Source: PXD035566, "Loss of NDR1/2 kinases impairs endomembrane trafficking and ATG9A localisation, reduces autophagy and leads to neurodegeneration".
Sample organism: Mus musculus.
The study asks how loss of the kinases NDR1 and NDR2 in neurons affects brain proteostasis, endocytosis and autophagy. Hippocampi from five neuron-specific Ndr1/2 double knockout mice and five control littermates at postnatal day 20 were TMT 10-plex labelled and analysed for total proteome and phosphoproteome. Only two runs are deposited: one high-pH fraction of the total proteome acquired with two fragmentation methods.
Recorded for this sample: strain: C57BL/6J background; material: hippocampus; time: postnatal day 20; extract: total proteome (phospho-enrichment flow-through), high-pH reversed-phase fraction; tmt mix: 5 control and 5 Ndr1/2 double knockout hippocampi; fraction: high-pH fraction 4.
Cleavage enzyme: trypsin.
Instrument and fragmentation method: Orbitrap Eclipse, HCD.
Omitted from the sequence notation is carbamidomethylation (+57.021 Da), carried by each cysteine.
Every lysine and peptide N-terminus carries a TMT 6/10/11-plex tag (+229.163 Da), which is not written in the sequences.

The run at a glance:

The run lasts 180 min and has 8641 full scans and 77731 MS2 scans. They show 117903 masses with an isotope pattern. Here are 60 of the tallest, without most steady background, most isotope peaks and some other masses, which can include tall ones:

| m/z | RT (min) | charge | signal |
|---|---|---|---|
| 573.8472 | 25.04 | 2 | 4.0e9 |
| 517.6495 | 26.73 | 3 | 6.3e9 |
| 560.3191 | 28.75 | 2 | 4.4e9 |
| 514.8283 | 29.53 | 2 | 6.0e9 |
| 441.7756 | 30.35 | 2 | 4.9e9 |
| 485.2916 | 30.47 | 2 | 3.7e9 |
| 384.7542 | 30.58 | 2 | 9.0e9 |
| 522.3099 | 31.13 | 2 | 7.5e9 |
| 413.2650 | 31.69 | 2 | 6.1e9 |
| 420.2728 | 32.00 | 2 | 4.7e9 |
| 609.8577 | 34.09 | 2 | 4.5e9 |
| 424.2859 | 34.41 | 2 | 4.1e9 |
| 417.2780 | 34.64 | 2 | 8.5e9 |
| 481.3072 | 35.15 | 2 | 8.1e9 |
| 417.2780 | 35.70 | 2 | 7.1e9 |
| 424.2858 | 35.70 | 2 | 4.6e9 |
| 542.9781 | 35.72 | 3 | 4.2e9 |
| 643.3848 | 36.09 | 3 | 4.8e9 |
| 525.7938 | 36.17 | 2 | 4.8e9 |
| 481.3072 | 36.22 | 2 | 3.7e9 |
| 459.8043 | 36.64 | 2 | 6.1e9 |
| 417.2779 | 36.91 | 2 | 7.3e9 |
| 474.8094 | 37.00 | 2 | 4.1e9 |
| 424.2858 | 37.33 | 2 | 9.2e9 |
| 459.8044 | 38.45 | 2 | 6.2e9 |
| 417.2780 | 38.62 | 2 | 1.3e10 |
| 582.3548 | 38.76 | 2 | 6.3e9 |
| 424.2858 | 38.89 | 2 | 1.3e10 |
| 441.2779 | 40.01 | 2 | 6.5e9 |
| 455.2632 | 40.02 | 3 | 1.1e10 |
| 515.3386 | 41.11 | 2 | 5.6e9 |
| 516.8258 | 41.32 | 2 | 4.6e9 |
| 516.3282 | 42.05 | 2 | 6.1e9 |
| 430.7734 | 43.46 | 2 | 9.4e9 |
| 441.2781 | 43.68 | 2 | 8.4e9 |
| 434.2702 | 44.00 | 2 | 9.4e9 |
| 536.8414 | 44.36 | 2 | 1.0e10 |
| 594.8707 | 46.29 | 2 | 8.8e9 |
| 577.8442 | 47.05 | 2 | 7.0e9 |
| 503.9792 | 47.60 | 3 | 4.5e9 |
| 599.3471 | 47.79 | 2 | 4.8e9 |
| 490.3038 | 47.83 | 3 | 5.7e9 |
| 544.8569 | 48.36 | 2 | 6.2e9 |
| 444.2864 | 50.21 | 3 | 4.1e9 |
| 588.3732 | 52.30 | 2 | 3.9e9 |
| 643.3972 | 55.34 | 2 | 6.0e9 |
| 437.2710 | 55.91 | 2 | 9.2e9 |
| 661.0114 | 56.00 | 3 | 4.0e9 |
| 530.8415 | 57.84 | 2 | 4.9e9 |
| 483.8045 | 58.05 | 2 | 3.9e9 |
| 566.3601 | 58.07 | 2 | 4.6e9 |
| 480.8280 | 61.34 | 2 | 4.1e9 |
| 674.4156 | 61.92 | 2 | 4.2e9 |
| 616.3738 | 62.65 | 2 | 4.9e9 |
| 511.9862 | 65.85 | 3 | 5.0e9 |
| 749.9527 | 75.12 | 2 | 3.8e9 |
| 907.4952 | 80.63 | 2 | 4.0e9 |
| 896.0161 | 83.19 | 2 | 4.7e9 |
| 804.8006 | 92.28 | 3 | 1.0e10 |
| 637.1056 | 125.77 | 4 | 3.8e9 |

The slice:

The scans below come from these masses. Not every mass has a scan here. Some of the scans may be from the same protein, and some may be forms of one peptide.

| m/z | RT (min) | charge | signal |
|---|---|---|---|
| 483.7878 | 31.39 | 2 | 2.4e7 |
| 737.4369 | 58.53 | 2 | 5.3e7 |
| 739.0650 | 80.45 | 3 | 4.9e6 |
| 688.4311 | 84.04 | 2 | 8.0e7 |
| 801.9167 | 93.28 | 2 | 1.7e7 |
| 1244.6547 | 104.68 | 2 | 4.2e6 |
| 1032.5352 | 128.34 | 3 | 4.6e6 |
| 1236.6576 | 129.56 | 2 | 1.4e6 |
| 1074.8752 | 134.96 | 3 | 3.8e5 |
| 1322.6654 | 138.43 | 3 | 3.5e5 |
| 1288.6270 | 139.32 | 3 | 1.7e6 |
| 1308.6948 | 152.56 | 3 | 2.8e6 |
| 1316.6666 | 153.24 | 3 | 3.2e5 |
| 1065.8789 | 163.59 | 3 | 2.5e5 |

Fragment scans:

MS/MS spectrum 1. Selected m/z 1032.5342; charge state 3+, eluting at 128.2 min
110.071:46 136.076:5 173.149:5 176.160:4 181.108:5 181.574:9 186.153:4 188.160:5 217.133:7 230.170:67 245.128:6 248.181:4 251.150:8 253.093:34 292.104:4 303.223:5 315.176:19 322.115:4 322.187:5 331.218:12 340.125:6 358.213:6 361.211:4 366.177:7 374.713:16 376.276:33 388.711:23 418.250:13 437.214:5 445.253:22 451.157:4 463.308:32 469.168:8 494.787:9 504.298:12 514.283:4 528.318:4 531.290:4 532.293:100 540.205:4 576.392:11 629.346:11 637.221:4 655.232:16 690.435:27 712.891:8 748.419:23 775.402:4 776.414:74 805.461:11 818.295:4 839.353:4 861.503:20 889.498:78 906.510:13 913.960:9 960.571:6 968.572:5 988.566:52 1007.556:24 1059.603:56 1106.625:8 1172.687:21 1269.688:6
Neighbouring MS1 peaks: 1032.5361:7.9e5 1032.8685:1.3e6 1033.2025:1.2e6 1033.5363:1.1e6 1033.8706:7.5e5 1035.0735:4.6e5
Suggested sequence: TSNPFLVAIHDSEADYVTTDNLSK
Match probability: 0.99
Other candidates: none
From: Reticulon-4 (Rtn4, Q99P72)
Ions assigned:
110.071 46 immonium H
136.076 5 immonium Y
173.149 5 ?
176.160 4 ?
181.108 5 ?
181.574 9 ?
186.153 4 ?
188.160 5 ?
217.133 7 int(PF-CO)
230.170 67 intact tag
245.128 6 int(PF)
248.181 4 ?
251.150 8 int(IH)
253.093 34 int(HD)
292.104 4 ?
303.223 5 a1
315.176 19 ?
322.115 4 int(HDS-H2O)
322.187 5 int(AIH)
331.218 12 b1
340.125 6 int(HDS)
358.213 6 int(PFL)
361.211 4 ?
366.177 7 int(IHD)
374.713 16 ?
376.276 33 y1
388.711 23 ?
418.250 13 b2
437.214 5 int(AIHD)
445.253 22 ?
451.157 4 ?
463.308 32 y2
469.168 8 int(HDSE)
494.787 9 ?
504.298 12 a3
514.283 4 b3-H2O
528.318 4 int(PFLVA)
531.290 4 ?
532.293 100 b3
540.205 4 ?
576.392 11 y3
629.346 11 b4
637.221 4 ?
655.232 16 ?
690.435 27 y4
712.891 8 b11^2
748.419 23 a5
775.402 4 ?
776.414 74 b5
805.461 11 y5
818.295 4 ?
839.353 4 ?
861.503 20 a6
889.498 78 b6
906.510 13 y6
913.960 9 b15^2
960.571 6 a7
968.572 5 ?
988.566 52 b7
1007.556 24 y7
1059.603 56 b8
1106.625 8 y8
1172.687 21 b9
1269.688 6 y9

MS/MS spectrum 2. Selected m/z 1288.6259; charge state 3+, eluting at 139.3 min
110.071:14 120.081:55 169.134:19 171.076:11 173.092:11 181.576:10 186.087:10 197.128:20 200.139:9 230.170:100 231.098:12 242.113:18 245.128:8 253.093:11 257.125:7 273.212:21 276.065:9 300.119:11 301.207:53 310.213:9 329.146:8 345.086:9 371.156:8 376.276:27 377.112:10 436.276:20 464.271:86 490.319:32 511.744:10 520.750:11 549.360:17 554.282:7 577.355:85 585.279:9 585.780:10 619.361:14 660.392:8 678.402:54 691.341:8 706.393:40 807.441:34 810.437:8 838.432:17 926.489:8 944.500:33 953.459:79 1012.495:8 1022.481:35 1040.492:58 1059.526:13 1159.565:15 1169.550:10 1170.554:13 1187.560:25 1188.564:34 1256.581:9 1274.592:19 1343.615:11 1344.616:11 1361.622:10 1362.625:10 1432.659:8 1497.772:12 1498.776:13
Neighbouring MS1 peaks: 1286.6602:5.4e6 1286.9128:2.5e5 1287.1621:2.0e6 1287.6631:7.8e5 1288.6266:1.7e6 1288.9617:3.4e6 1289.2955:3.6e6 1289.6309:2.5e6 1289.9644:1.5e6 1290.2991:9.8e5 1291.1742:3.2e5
Suggested sequence: AYITCDSFSSATESTAANIFPVLEDHTSENK
Match probability: 0.99
Other candidates: none
From: Reticulon-4 (Rtn4, Q99P72)
Ions assigned:
110.071 14 immonium H
120.081 55 immonium F
169.134 19 int(PV-CO)
171.076 11 ?
173.092 11 int(AT)
181.576 10 ?
186.087 10 int(AN)
197.128 20 int(PV)
200.139 9 ?
230.170 100 intact tag
231.098 12 int(TE)
242.113 18 ?
245.128 8 int(FP)
253.093 11 int(DH)
257.125 7 int(AAN)
273.212 21 a1
276.065 9 int(CD)
300.119 11 ?
301.207 53 b1
310.213 9 int(PVL)
329.146 8 ?
345.086 9 ?
371.156 8 ?
376.276 27 y1
377.112 10 int(TCD)
436.276 20 a2
464.271 86 b2
490.319 32 y2
511.744 10 ?
520.750 11 ?
549.360 17 a3
554.282 7 int(PVLED)
577.355 85 b3
585.279 9 ?
585.780 10 y8-H2O^2
619.361 14 y3
660.392 8 b4-H2O
678.402 54 b4
691.341 8 int(PVLEDH)
706.393 40 y4
807.441 34 y5
810.437 8 a5
838.432 17 b5
926.489 8 y6-H2O
944.500 33 y6
953.459 79 b6
1012.495 8 a7
1022.481 35 b7-H2O
1040.492 58 b7
1059.526 13 y7
1159.565 15 a8
1169.550 10 b8-H2O
1170.554 13 y8-H2O
1187.560 25 b8
1188.564 34 y8
1256.581 9 b9-H2O
1274.592 19 b9
1343.615 11 b10-H2O
1344.616 11 b10-H2O M+1
1361.622 10 b10
1362.625 10 b10 M+1
1432.659 8 b11
1497.772 12 y11
1498.776 13 y11 M+1

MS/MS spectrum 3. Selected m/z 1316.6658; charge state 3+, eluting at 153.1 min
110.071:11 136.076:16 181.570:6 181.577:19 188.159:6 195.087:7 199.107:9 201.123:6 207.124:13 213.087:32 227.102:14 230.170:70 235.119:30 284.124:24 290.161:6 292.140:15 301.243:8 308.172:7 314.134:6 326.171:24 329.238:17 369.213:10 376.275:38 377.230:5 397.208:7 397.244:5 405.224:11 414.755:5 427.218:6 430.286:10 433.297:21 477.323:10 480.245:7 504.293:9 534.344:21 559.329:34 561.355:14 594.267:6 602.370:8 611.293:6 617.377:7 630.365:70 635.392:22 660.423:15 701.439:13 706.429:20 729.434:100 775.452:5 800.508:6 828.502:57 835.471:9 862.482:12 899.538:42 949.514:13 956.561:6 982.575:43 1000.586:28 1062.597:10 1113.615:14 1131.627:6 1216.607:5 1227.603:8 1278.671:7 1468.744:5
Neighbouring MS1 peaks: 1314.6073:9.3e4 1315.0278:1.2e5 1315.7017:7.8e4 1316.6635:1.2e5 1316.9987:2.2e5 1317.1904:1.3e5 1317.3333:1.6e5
Suggested sequence: VTEAVVATMPEGLTPDLVQEACESELNEATGTK
Match probability: 0.99
Other candidates: none
From: Reticulon-4 (Rtn4, Q99P72)
Ions assigned:
110.071 11 ?
136.076 16 ?
181.570 6 ?
181.577 19 ?
188.159 6 ?
195.087 7 ?
199.107 9 int(TP)
201.123 6 ?
207.124 13 ?
213.087 32 int(PD)
227.102 14 int(PE)
230.170 70 intact tag
235.119 30 ?
284.124 24 int(PEG)
290.161 6 ?
292.140 15 ?
301.243 8 a1
308.172 7 ?
314.134 6 int(TPD)
326.171 24 int(PDL)
329.238 17 b1
369.213 10 int(GLTP)
376.275 38 y1
377.230 5 ?
397.208 7 int(PEGL)
397.244 5 ?
405.224 11 ?
414.755 5 ?
427.218 6 int(LTPD)
430.286 10 b2
433.297 21 ?
477.323 10 y2
480.245 7 ?
504.293 9 ?
534.344 21 y3
559.329 34 b3
561.355 14 ?
594.267 6 ?
602.370 8 a4
611.293 6 ?
617.377 7 y4-H2O
630.365 70 b4
635.392 22 y4
660.423 15 ?
701.439 13 a5
706.429 20 y5
729.434 100 b5
775.452 5 ?
800.508 6 a6
828.502 57 b6
835.471 9 y6
862.482 12 ?
899.538 42 b7
949.514 13 y7
956.561 6 ?
982.575 43 b8-H2O
1000.586 28 b8
1062.597 10 y8
1113.615 14 b9-H2O
1131.627 6 b9
1216.607 5 ?
1227.603 8 ?
1278.671 7 y10
1468.744 5 ?

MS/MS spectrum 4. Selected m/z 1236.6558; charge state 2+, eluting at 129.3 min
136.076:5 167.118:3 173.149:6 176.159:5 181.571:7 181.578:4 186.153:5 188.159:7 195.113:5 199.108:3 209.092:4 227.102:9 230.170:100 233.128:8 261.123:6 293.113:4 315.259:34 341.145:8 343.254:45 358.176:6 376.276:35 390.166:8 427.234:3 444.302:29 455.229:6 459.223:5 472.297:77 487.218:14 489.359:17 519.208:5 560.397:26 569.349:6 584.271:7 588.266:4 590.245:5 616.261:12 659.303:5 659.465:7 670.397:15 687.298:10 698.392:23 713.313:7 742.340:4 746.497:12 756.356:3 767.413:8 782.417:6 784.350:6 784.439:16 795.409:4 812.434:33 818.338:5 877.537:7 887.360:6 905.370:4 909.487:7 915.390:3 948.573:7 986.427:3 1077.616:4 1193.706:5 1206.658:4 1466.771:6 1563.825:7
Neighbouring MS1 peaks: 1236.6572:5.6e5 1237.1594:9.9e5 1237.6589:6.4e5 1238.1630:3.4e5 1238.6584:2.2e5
Suggested sequence: LEPENPPPYEEAMSVALK
Match probability: 0.99
Other candidates: none
From: Reticulon-4 (Rtn4, Q99P72)
Ions assigned:
136.076 5 immonium Y
167.118 3 int(PP-CO)
173.149 6 ?
176.159 5 ?
181.571 7 ?
181.578 4 ?
186.153 5 ?
188.159 7 ?
195.113 5 int(PP)
199.108 3 int(EP-CO)
209.092 4 int(EP-H2O)
227.102 9 int(EP)
230.170 100 intact tag
233.128 8 int(PY-CO)
261.123 6 int(PY)
293.113 4 int(YE)
315.259 34 a1
341.145 8 int(PEN)
343.254 45 b1
358.176 6 int(PPY)
376.276 35 y1
390.166 8 int(PYE)
427.234 3 ?
444.302 29 a2
455.229 6 int(PPPY)
459.223 5 ?
472.297 77 b2
487.218 14 int(PPYE)
489.359 17 y2
519.208 5 int(PYEE)
560.397 26 y3
569.349 6 b3
584.271 7 int(PPPYE)
588.266 4 ?
590.245 5 int(PYEEA)
616.261 12 int(PPYEE)
659.303 5 ?
659.465 7 y4
670.397 15 a4
687.298 10 int(PPYEEA)
698.392 23 b4
713.313 7 int(PPPYEE)
742.340 4 ?
746.497 12 y5
756.356 3 ?
767.413 8 ?
782.417 6 y12^2
784.350 6 ?
784.439 16 a5
795.409 4 b5-NH3
812.434 33 b5
818.338 5 ?
877.537 7 y6
887.360 6 ?
905.370 4 ?
909.487 7 b6
915.390 3 ?
948.573 7 y7
986.427 3 ?
1077.616 4 y8
1193.706 5 ?
1206.658 4 y9
1466.771 6 y11
1563.825 7 y12

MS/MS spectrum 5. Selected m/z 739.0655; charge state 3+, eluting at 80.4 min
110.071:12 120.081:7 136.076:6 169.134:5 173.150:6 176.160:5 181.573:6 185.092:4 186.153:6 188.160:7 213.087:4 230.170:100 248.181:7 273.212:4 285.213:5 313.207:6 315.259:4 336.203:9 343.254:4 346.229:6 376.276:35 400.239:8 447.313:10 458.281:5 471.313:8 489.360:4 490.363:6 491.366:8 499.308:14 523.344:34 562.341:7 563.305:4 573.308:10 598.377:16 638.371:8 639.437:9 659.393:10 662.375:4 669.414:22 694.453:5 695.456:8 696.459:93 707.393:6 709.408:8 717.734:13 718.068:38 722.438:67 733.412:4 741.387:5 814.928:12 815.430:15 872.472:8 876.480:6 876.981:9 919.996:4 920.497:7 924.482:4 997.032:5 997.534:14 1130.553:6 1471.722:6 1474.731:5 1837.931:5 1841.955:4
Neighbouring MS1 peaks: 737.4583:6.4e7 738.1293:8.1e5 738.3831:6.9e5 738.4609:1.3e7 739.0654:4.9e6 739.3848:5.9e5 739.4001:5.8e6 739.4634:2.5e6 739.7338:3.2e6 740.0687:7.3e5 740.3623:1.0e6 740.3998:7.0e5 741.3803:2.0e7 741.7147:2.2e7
Suggested sequence: M[+15.9949]SVVAPVREEYADFK
Match probability: 0.99
Other candidates: none
From: Reticulon-4 (Rtn4, Q99P72)
Ions assigned:
110.071 12 ?
120.081 7 immonium F
136.076 6 immonium Y
169.134 5 ?
173.150 6 ?
176.160 5 ?
181.573 6 ?
185.092 4 ?
186.153 6 ?
188.160 7 ?
213.087 4 ?
230.170 100 intact tag
248.181 7 ?
273.212 4 ?
285.213 5 ?
313.207 6 ?
315.259 4 ?
336.203 9 ?
343.254 4 ?
346.229 6 ?
376.276 35 y1
400.239 8 b2-CH4SO
447.313 10 ?
458.281 5 ?
471.313 8 ?
489.360 4 ?
490.363 6 ?
491.366 8 ?
499.308 14 b3-CH4SO
523.344 34 y2
562.341 7 ?
563.305 4 b3
573.308 10 ?
598.377 16 b4-CH4SO
638.371 8 y3
639.437 9 ?
659.393 10 ?
662.375 4 b4
669.414 22 b5-CH4SO
694.453 5 ?
695.456 8 ?
696.459 93 ?
707.393 6 ?
709.408 8 y4
717.734 13 prec-CH4SO^3
718.068 38 ?
722.438 67 ?
733.412 4 b5
741.387 5 ?
814.928 12 ?
815.430 15 ?
872.472 8 y5
876.480 6 y13^2
876.981 9 y13^2 M+1
919.996 4 y14^2
920.497 7 y14^2 M+1
924.482 4 ?
997.032 5 ?
997.534 14 ?
1130.553 6 y7
1471.722 6 ?
1474.731 5 ?
1837.931 5 ?
1841.955 4 ?

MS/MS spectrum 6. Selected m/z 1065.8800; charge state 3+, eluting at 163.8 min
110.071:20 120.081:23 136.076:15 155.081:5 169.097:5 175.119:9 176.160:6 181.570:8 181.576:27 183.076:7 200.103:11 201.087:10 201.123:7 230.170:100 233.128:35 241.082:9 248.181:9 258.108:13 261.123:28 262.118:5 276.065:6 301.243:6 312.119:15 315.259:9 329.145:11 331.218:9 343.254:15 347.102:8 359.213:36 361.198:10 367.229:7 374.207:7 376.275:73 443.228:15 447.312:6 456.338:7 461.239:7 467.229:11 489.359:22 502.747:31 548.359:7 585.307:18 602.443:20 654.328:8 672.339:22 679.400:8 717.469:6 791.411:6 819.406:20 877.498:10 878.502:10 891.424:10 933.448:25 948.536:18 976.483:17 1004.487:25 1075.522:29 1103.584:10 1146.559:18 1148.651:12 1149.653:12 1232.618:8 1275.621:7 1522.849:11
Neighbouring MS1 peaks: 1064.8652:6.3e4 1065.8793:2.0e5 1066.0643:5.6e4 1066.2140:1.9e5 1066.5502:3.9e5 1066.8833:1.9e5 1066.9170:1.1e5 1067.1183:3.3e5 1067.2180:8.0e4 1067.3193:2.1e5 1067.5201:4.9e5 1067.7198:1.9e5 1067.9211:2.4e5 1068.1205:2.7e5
Suggested sequence: EPESFNAAAQEAEAPYISIACDLIK
Match probability: 0.99
Other candidates: none
From: Reticulon-4 (Rtn4, Q99P72)
Ions assigned:
110.071 20 ?
120.081 23 immonium F
136.076 15 immonium Y
155.081 5 ?
169.097 5 int(AP)
175.119 9 ?
176.160 6 ?
181.570 8 ?
181.576 27 ?
183.076 7 int(EA-H2O)
200.103 11 int(AQ)
201.087 10 int(EA)
201.123 7 int(IS)
230.170 100 intact tag
233.128 35 int(PY-CO)
241.082 9 ?
248.181 9 ?
258.108 13 int(QE)
261.123 28 int(PY)
262.118 5 int(FN)
276.065 6 int(CD)
301.243 6 ?
312.119 15 ?
315.259 9 ?
329.145 11 int(AQE)
331.218 9 a1
343.254 15 ?
347.102 8 int(ACD)
359.213 36 b1
361.198 10 ?
367.229 7 ?
374.207 7 int(PYI)
376.275 73 y1
443.228 15 ?
447.312 6 ?
456.338 7 ?
461.239 7 int(PYIS)
467.229 11 ?
489.359 22 y2
502.747 31 ?
548.359 7 ?
585.307 18 b3
602.443 20 y3
654.328 8 b4-H2O
672.339 22 b4
679.400 8 ?
717.469 6 y4
791.411 6 a5
819.406 20 b5
877.498 10 y5
878.502 10 y5 M+1
891.424 10 ?
933.448 25 b6
948.536 18 y6
976.483 17 ?
1004.487 25 b7
1075.522 29 b8
1103.584 10 ?
1146.559 18 b9
1148.651 12 y8
1149.653 12 y8 M+1
1232.618 8 ?
1275.621 7 ?
1522.849 11 ?

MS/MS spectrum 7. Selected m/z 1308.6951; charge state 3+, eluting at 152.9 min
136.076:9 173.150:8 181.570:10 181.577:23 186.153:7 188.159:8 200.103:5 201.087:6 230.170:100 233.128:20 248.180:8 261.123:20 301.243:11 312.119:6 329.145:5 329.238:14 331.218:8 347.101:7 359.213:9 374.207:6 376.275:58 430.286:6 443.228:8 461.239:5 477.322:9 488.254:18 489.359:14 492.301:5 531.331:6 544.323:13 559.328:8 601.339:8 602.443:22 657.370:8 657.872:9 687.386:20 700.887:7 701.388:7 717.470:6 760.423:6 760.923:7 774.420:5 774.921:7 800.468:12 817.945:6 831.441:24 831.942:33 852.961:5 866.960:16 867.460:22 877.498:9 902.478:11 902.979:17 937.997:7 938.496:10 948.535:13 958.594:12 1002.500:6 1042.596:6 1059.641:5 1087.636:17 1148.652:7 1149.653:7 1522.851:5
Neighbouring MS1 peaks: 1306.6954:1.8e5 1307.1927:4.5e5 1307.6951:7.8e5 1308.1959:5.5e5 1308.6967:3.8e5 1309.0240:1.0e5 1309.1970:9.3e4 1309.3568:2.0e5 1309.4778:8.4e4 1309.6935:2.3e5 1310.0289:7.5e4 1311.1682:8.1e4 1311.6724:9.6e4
Relative to scan 6, this peptide measures about 728.45 Da heavier. Recurring here: that scan's b1, y1, y2, y3, y4, y5, y6 and y8.
Suggested sequence: EEIKEPESFNAAAQEAEAPYISIACDLIK
Match probability: 0.99
Other candidates: none
From: Reticulon-4 (Rtn4, Q99P72)
Ions assigned:
136.076 9 immonium Y
173.150 8 ?
181.570 10 ?
181.577 23 ?
186.153 7 ?
188.159 8 ?
200.103 5 ?
201.087 6 ?
230.170 100 intact tag
233.128 20 ?
248.180 8 ?
261.123 20 ?
301.243 11 ?
312.119 6 ?
329.145 5 int(AQE)
329.238 14 ?
331.218 8 a1
347.101 7 int(ACD)
359.213 9 b1
374.207 6 int(PYI)
376.275 58 y1
430.286 6 ?
443.228 8 ?
461.239 5 int(PYIS)
477.322 9 ?
488.254 18 b2
489.359 14 y2
492.301 5 ?
531.331 6 ?
544.323 13 b5^2
559.328 8 ?
601.339 8 b3
602.443 22 y3
657.370 8 b7^2
657.872 9 b7^2 M+1
687.386 20 ?
700.887 7 b8^2
701.388 7 b8^2 M+1
717.470 6 y4
760.423 6 ?
760.923 7 ?
774.420 5 b9^2
774.921 7 b9^2 M+1
800.468 12 ?
817.945 6 ?
831.441 24 b10^2
831.942 33 b10^2 M+1
852.961 5 y13-NH3^2
866.960 16 b11^2
867.460 22 b11^2 M+1
877.498 9 y5
902.478 11 b12^2
902.979 17 b12^2 M+1
937.997 7 b13^2
938.496 10 b13^2 M+1
948.535 13 y6
958.594 12 b4
1002.500 6 ?
1042.596 6 ?
1059.641 5 a5
1087.636 17 b5
1148.652 7 y8
1149.653 7 y8 M+1
1522.851 5 ?

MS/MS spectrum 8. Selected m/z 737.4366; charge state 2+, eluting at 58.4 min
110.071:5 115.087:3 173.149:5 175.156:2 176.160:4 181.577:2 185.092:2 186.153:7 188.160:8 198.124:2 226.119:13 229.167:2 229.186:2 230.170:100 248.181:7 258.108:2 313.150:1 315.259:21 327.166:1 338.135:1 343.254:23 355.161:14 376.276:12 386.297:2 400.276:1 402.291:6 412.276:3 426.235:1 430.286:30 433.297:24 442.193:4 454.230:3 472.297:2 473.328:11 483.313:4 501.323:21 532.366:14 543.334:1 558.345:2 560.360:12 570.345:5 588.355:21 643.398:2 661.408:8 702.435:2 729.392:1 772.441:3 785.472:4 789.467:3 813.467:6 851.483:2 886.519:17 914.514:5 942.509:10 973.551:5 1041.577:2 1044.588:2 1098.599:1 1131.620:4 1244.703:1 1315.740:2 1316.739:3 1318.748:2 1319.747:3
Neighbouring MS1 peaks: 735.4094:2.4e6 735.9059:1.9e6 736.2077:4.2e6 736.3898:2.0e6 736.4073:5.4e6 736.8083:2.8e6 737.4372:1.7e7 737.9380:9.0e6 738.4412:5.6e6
Suggested sequence: LSASPQEVGK
Match probability: 0.99
Other candidates: none
From: Reticulon-4 (Rtn4, Q99P72)
Ions assigned:
110.071 5 ?
115.087 3 ?
173.149 5 ?
175.156 2 ?
176.160 4 ?
181.577 2 ?
185.092 2 int(SP)
186.153 7 ?
188.160 8 ?
198.124 2 int(PQ-CO)
226.119 13 int(PQ)
229.167 2 ?
229.186 2 ?
230.170 100 intact tag
248.181 7 ?
258.108 2 int(QE)
313.150 1 int(SPQ)
315.259 21 a1
327.166 1 ?
338.135 1 ?
343.254 23 b1
355.161 14 int(PQE)
376.276 12 y1
386.297 2 ?
400.276 1 ?
402.291 6 a2
412.276 3 b2-H2O
426.235 1 ?
430.286 30 b2
433.297 24 y2
442.193 4 int(SPQE)
454.230 3 int(PQEV)
472.297 2 ?
473.328 11 a3
483.313 4 b3-H2O
501.323 21 b3
532.366 14 y3
543.334 1 ?
558.345 2 ?
560.360 12 a4
570.345 5 b4-H2O
588.355 21 b4
643.398 2 y4-H2O
661.408 8 y4
702.435 2 ?
729.392 1 ?
772.441 3 y5-NH3
785.472 4 a6
789.467 3 y5
813.467 6 b6
851.483 2 ?
886.519 17 y6
914.514 5 a7
942.509 10 b7
973.551 5 y7
1041.577 2 b8
1044.588 2 y8
1098.599 1 b9
1131.620 4 y9
1244.703 1 ?
1315.740 2 ?
1316.739 3 ?
1318.748 2 ?
1319.747 3 ?

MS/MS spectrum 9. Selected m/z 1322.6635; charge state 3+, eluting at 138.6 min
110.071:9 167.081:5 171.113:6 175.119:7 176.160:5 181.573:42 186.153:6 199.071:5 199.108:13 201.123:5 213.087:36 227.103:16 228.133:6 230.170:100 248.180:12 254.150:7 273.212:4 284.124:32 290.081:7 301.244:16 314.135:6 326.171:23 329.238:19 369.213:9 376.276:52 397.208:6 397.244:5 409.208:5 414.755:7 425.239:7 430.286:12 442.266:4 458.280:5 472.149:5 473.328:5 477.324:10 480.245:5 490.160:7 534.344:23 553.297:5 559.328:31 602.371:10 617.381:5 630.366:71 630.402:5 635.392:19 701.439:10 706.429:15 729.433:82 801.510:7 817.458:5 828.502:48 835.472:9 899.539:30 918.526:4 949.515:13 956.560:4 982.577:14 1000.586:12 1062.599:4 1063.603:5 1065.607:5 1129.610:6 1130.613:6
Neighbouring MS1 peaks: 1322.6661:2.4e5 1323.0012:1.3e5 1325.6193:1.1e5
Suggested sequence: VTEAVVATM[+15.9949]PEGLTPDLVQEACESELNEATGTK with an M+2 precursor
Match probability: 0.90
Other candidates: VTEAVVATM[+15.9949]PEGLTPDLVQ[+0.9840]EACESELNEATGTK with an M+1 precursor [0.05]
The extra dalton could be deamidation or an isotope peak.
From: Reticulon-4 (Rtn4, Q99P72)
Ions assigned (first sequence):
110.071 9 ?
167.081 5 ?
171.113 6 int(AV)
175.119 7 ?
176.160 5 ?
181.573 42 ?
186.153 6 ?
199.071 5 ?
199.108 13 int(TP)
201.123 5 ?
213.087 36 int(PD)
227.103 16 int(PE)
228.133 6 int(VQ)
230.170 100 intact tag
248.180 12 ?
254.150 7 ?
273.212 4 ?
284.124 32 int(PEG)
290.081 7 int(CE)
301.244 16 a1
314.135 6 int(TPD)
326.171 23 int(PDL)
329.238 19 b1
369.213 9 int(GLTP)
376.276 52 y1
397.208 6 int(PEGL)
397.244 5 ?
409.208 5 ?
414.755 7 ?
425.239 7 int(PDLV)
430.286 12 b2
442.266 4 ?
458.280 5 ?
472.149 5 ?
473.328 5 ?
477.324 10 y2
480.245 5 ?
490.160 7 int(EACE)
534.344 23 y3
553.297 5 int(PDLVQ)
559.328 31 b3
602.371 10 a4
617.381 5 y4-H2O
630.366 71 b4
630.402 5 ?
635.392 19 y4
701.439 10 a5
706.429 15 y5
729.433 82 b5
801.510 7 ?
817.458 5 y6-H2O
828.502 48 b6
835.472 9 y6
899.539 30 b7
918.526 4 ?
949.515 13 y7
956.560 4 ?
982.577 14 b8-H2O
1000.586 12 b8
1062.599 4 y8
1063.603 5 y8 M+1
1065.607 5 ?
1129.610 6 b9-H2O
1130.613 6 b9-H2O M+1

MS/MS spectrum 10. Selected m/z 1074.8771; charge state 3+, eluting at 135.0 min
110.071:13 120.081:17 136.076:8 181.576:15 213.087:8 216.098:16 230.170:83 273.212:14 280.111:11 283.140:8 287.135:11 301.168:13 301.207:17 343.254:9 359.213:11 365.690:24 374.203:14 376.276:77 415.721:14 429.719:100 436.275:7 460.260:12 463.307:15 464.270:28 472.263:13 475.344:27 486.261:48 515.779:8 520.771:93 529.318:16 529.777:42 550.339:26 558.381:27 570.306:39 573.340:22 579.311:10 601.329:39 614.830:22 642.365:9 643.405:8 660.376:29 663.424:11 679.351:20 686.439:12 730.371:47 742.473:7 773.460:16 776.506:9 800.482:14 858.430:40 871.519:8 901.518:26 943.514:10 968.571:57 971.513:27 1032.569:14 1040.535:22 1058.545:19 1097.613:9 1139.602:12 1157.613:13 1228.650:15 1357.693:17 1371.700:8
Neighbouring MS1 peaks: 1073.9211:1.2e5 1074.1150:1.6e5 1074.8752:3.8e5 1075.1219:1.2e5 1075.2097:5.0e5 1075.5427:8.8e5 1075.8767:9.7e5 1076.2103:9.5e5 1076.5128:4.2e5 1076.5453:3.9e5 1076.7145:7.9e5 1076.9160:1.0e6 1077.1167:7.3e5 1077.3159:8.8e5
Suggested sequence: ETISLQM[+15.9949]EEFNTAIYSNDDLLSSK
Match probability: 0.90
Other candidates: none
From: Reticulon-4 (Rtn4, Q99P72)
Ions assigned:
110.071 13 ?
120.081 17 immonium F
136.076 8 immonium Y
181.576 15 ?
213.087 8 ?
216.098 16 ?
230.170 83 intact tag
273.212 14 ?
280.111 11 ?
283.140 8 ?
287.135 11 ?
301.168 13 ?
301.207 17 ?
343.254 9 ?
359.213 11 b1
365.690 24 ?
374.203 14 ?
376.276 77 y1
415.721 14 ?
429.719 100 ?
436.275 7 ?
460.260 12 b2
463.307 15 y2
464.270 28 ?
472.263 13 ?
475.344 27 ?
486.261 48 ?
515.779 8 ?
520.771 93 ?
529.318 16 ?
529.777 42 ?
550.339 26 y3
558.381 27 ?
570.306 39 ?
573.340 22 b3
579.311 10 ?
601.329 39 ?
614.830 22 ?
642.365 9 b4-H2O
643.405 8 ?
660.376 29 b4
663.424 11 y4
679.351 20 ?
686.439 12 ?
730.371 47 ?
742.473 7 ?
773.460 16 b5
776.506 9 y5
800.482 14 ?
858.430 40 ?
871.519 8 ?
901.518 26 b6
943.514 10 ?
968.571 57 ?
971.513 27 ?
1032.569 14 ?
1040.535 22 ?
1058.545 19 ?
1097.613 9 ?
1139.602 12 ?
1157.613 13 ?
1228.650 15 ?
1357.693 17 ?
1371.700 8 ?
Another precursor seems to contribute: AYHEQLSVAEITNACFEPANQM[+15.9949]VK, charge 3, m/z 1075.54; its peaks: b2 464.270, y2 475.344, b3 601.329, b4 730.371, b5 858.430, b6 971.513, y7 1032.569, b7 1058.545, b8 1157.613, b9 1228.650, b10 1357.693

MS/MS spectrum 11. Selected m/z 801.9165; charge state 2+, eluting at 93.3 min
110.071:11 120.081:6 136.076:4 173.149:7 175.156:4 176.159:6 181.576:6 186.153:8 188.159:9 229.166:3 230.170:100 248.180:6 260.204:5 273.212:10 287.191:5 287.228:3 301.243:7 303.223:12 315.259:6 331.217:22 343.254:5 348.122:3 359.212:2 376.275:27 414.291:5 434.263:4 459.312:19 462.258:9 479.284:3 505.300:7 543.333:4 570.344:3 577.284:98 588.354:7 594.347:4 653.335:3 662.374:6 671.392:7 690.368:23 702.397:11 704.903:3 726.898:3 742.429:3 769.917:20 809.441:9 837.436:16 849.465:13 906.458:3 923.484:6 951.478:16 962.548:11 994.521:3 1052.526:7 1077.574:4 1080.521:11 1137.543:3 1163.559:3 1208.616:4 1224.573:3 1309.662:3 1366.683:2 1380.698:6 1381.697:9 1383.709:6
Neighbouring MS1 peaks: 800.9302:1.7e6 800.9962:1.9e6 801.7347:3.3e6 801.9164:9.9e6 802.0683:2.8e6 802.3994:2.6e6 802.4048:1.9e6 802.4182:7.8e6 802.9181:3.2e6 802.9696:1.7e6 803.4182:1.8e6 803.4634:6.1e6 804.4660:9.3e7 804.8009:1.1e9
Suggested sequence: TMDIFNEM[+15.9949]K
Match probability: 0.99
Other candidates: none
From: Reticulon-4 (Rtn4, Q99P72)
Ions assigned:
110.071 11 ?
120.081 6 immonium F
136.076 4 ?
173.149 7 ?
175.156 4 ?
176.159 6 ?
181.576 6 ?
186.153 8 ?
188.159 9 ?
229.166 3 ?
230.170 100 intact tag
248.180 6 ?
260.204 5 ?
273.212 10 ?
287.191 5 ?
287.228 3 ?
301.243 7 ?
303.223 12 a1
315.259 6 ?
331.217 22 b1
343.254 5 ?
348.122 3 ?
359.212 2 ?
376.275 27 y1
414.291 5 ?
434.263 4 a2
459.312 19 y2-CH4SO
462.258 9 b2
479.284 3 ?
505.300 7 y2-H2O
543.333 4 ?
570.344 3 ?
577.284 98 b3
588.354 7 y3-CH4SO
594.347 4 ?
653.335 3 ?
662.374 6 a4
671.392 7 ?
690.368 23 b4
702.397 11 y4-CH4SO
704.903 3 ?
726.898 3 ?
742.429 3 ?
769.917 20 prec-CH4SO^2
809.441 9 a5
837.436 16 b5
849.465 13 y5-CH4SO
906.458 3 ?
923.484 6 a6
951.478 16 b6
962.548 11 y6-CH4SO
994.521 3 ?
1052.526 7 a7
1077.574 4 y7-CH4SO
1080.521 11 b7
1137.543 3 ?
1163.559 3 b8-CH4SO
1208.616 4 y8-CH4SO
1224.573 3 ?
1309.662 3 ?
1366.683 2 ?
1380.698 6 ?
1381.697 9 ?
1383.709 6 ?
Another precursor seems to contribute: LAEQAERYDEM[+15.9949]VESMK, charge 3, m/z 801.73; its peaks: b2 414.291, b3 543.333, y3 594.347, b4 671.392, b5 742.429

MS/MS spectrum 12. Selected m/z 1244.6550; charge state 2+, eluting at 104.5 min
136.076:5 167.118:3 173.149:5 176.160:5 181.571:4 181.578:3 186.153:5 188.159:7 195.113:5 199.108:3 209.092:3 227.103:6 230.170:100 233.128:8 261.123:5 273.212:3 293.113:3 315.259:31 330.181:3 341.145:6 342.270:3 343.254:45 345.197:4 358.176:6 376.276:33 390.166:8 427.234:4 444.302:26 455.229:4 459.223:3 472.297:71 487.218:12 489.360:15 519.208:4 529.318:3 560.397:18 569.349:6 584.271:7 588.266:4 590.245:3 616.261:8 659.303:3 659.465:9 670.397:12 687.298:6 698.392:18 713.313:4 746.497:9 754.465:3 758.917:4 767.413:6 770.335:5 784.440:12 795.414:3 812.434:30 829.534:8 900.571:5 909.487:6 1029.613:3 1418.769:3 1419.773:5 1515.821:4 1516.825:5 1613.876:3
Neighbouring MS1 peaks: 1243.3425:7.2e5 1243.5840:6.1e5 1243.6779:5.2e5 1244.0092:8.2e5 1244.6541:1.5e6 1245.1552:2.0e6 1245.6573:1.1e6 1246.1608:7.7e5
Compared with scan 4, the neutral mass is about 16.00 Da heavier. Recurring here: that scan's b4, b5, b6, y1, y2, y3, y4 and y5.
Suggested sequence: LEPENPPPYEEAM[+15.9949]SVALK
Match probability: 0.99
Other candidates: none
From: Reticulon-4 (Rtn4, Q99P72)
Ions assigned:
136.076 5 immonium Y
167.118 3 int(PP-CO)
173.149 5 ?
176.160 5 ?
181.571 4 ?
181.578 3 ?
186.153 5 ?
188.159 7 ?
195.113 5 int(PP)
199.108 3 int(EP-CO)
209.092 3 int(EP-H2O)
227.103 6 int(EP)
230.170 100 intact tag
233.128 8 int(PY-CO)
261.123 5 int(PY)
273.212 3 ?
293.113 3 int(YE)
315.259 31 a1
330.181 3 ?
341.145 6 int(PEN)
342.270 3 ?
343.254 45 b1
345.197 4 ?
358.176 6 int(PPY)
376.276 33 y1
390.166 8 int(PYE)
427.234 4 ?
444.302 26 a2
455.229 4 int(PPPY)
459.223 3 ?
472.297 71 b2
487.218 12 int(PPYE)
489.360 15 y2
519.208 4 int(PYEE)
529.318 3 ?
560.397 18 y3
569.349 6 b3
584.271 7 int(PPPYE)
588.266 4 ?
590.245 3 int(PYEEA)
616.261 8 int(PPYEE)
659.303 3 ?
659.465 9 y4
670.397 12 a4
687.298 6 int(PPYEEA)
698.392 18 b4
713.313 4 int(PPPYEE)
746.497 9 y5
754.465 3 ?
758.917 4 ?
767.413 6 ?
770.335 5 ?
784.440 12 a5
795.414 3 b5-NH3
812.434 30 b5
829.534 8 y6-CH4SO
900.571 5 y7-CH4SO
909.487 6 b6
1029.613 3 y8-CH4SO
1418.769 3 y11-CH4SO
1419.773 5 y11-CH4SO M+1
1515.821 4 y12-CH4SO
1516.825 5 y12-CH4SO M+1
1613.876 3 ?

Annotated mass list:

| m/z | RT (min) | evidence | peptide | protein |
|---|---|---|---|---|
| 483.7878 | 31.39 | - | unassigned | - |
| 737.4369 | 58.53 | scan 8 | LSASPQEVGK | Rtn4 |
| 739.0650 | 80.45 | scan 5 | M[+15.9949]SVVAPVREEYADFK | Rtn4 |
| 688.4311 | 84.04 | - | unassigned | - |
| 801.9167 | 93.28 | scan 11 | TMDIFNEM[+15.9949]K | Rtn4 |
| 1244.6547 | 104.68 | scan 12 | LEPENPPPYEEAM[+15.9949]SVALK | Rtn4 |
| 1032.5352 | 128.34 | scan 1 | TSNPFLVAIHDSEADYVTTDNLSK | Rtn4 |
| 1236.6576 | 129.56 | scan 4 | LEPENPPPYEEAMSVALK | Rtn4 |
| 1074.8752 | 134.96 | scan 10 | ETISLQM[+15.9949]EEFNTAIYSNDDLLSSK | Rtn4 |
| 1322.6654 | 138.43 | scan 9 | VTEAVVATM[+15.9949]PEGLTPDLVQEACESELNEATGTK with an M+2 precursor | Rtn4 |
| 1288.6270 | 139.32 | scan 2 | AYITCDSFSSATESTAANIFPVLEDHTSENK | Rtn4 |
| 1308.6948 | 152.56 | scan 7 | EEIKEPESFNAAAQEAEAPYISIACDLIK | Rtn4 |
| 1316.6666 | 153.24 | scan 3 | VTEAVVATMPEGLTPDLVQEACESELNEATGTK | Rtn4 |
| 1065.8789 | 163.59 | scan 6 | EPESFNAAAQEAEAPYISIACDLIK | Rtn4 |

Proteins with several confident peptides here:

- Scans 1, 2, 3, 4, 5, 6, 7, 8, 9, 10, 11 and 12: 10 peptides of Reticulon-4 (Rtn4, Q99P72). These scans cover residues 348-371, 440-470, 492-548, 630-647, 653-681, 765-774 and 802-825 of its 1162 residues.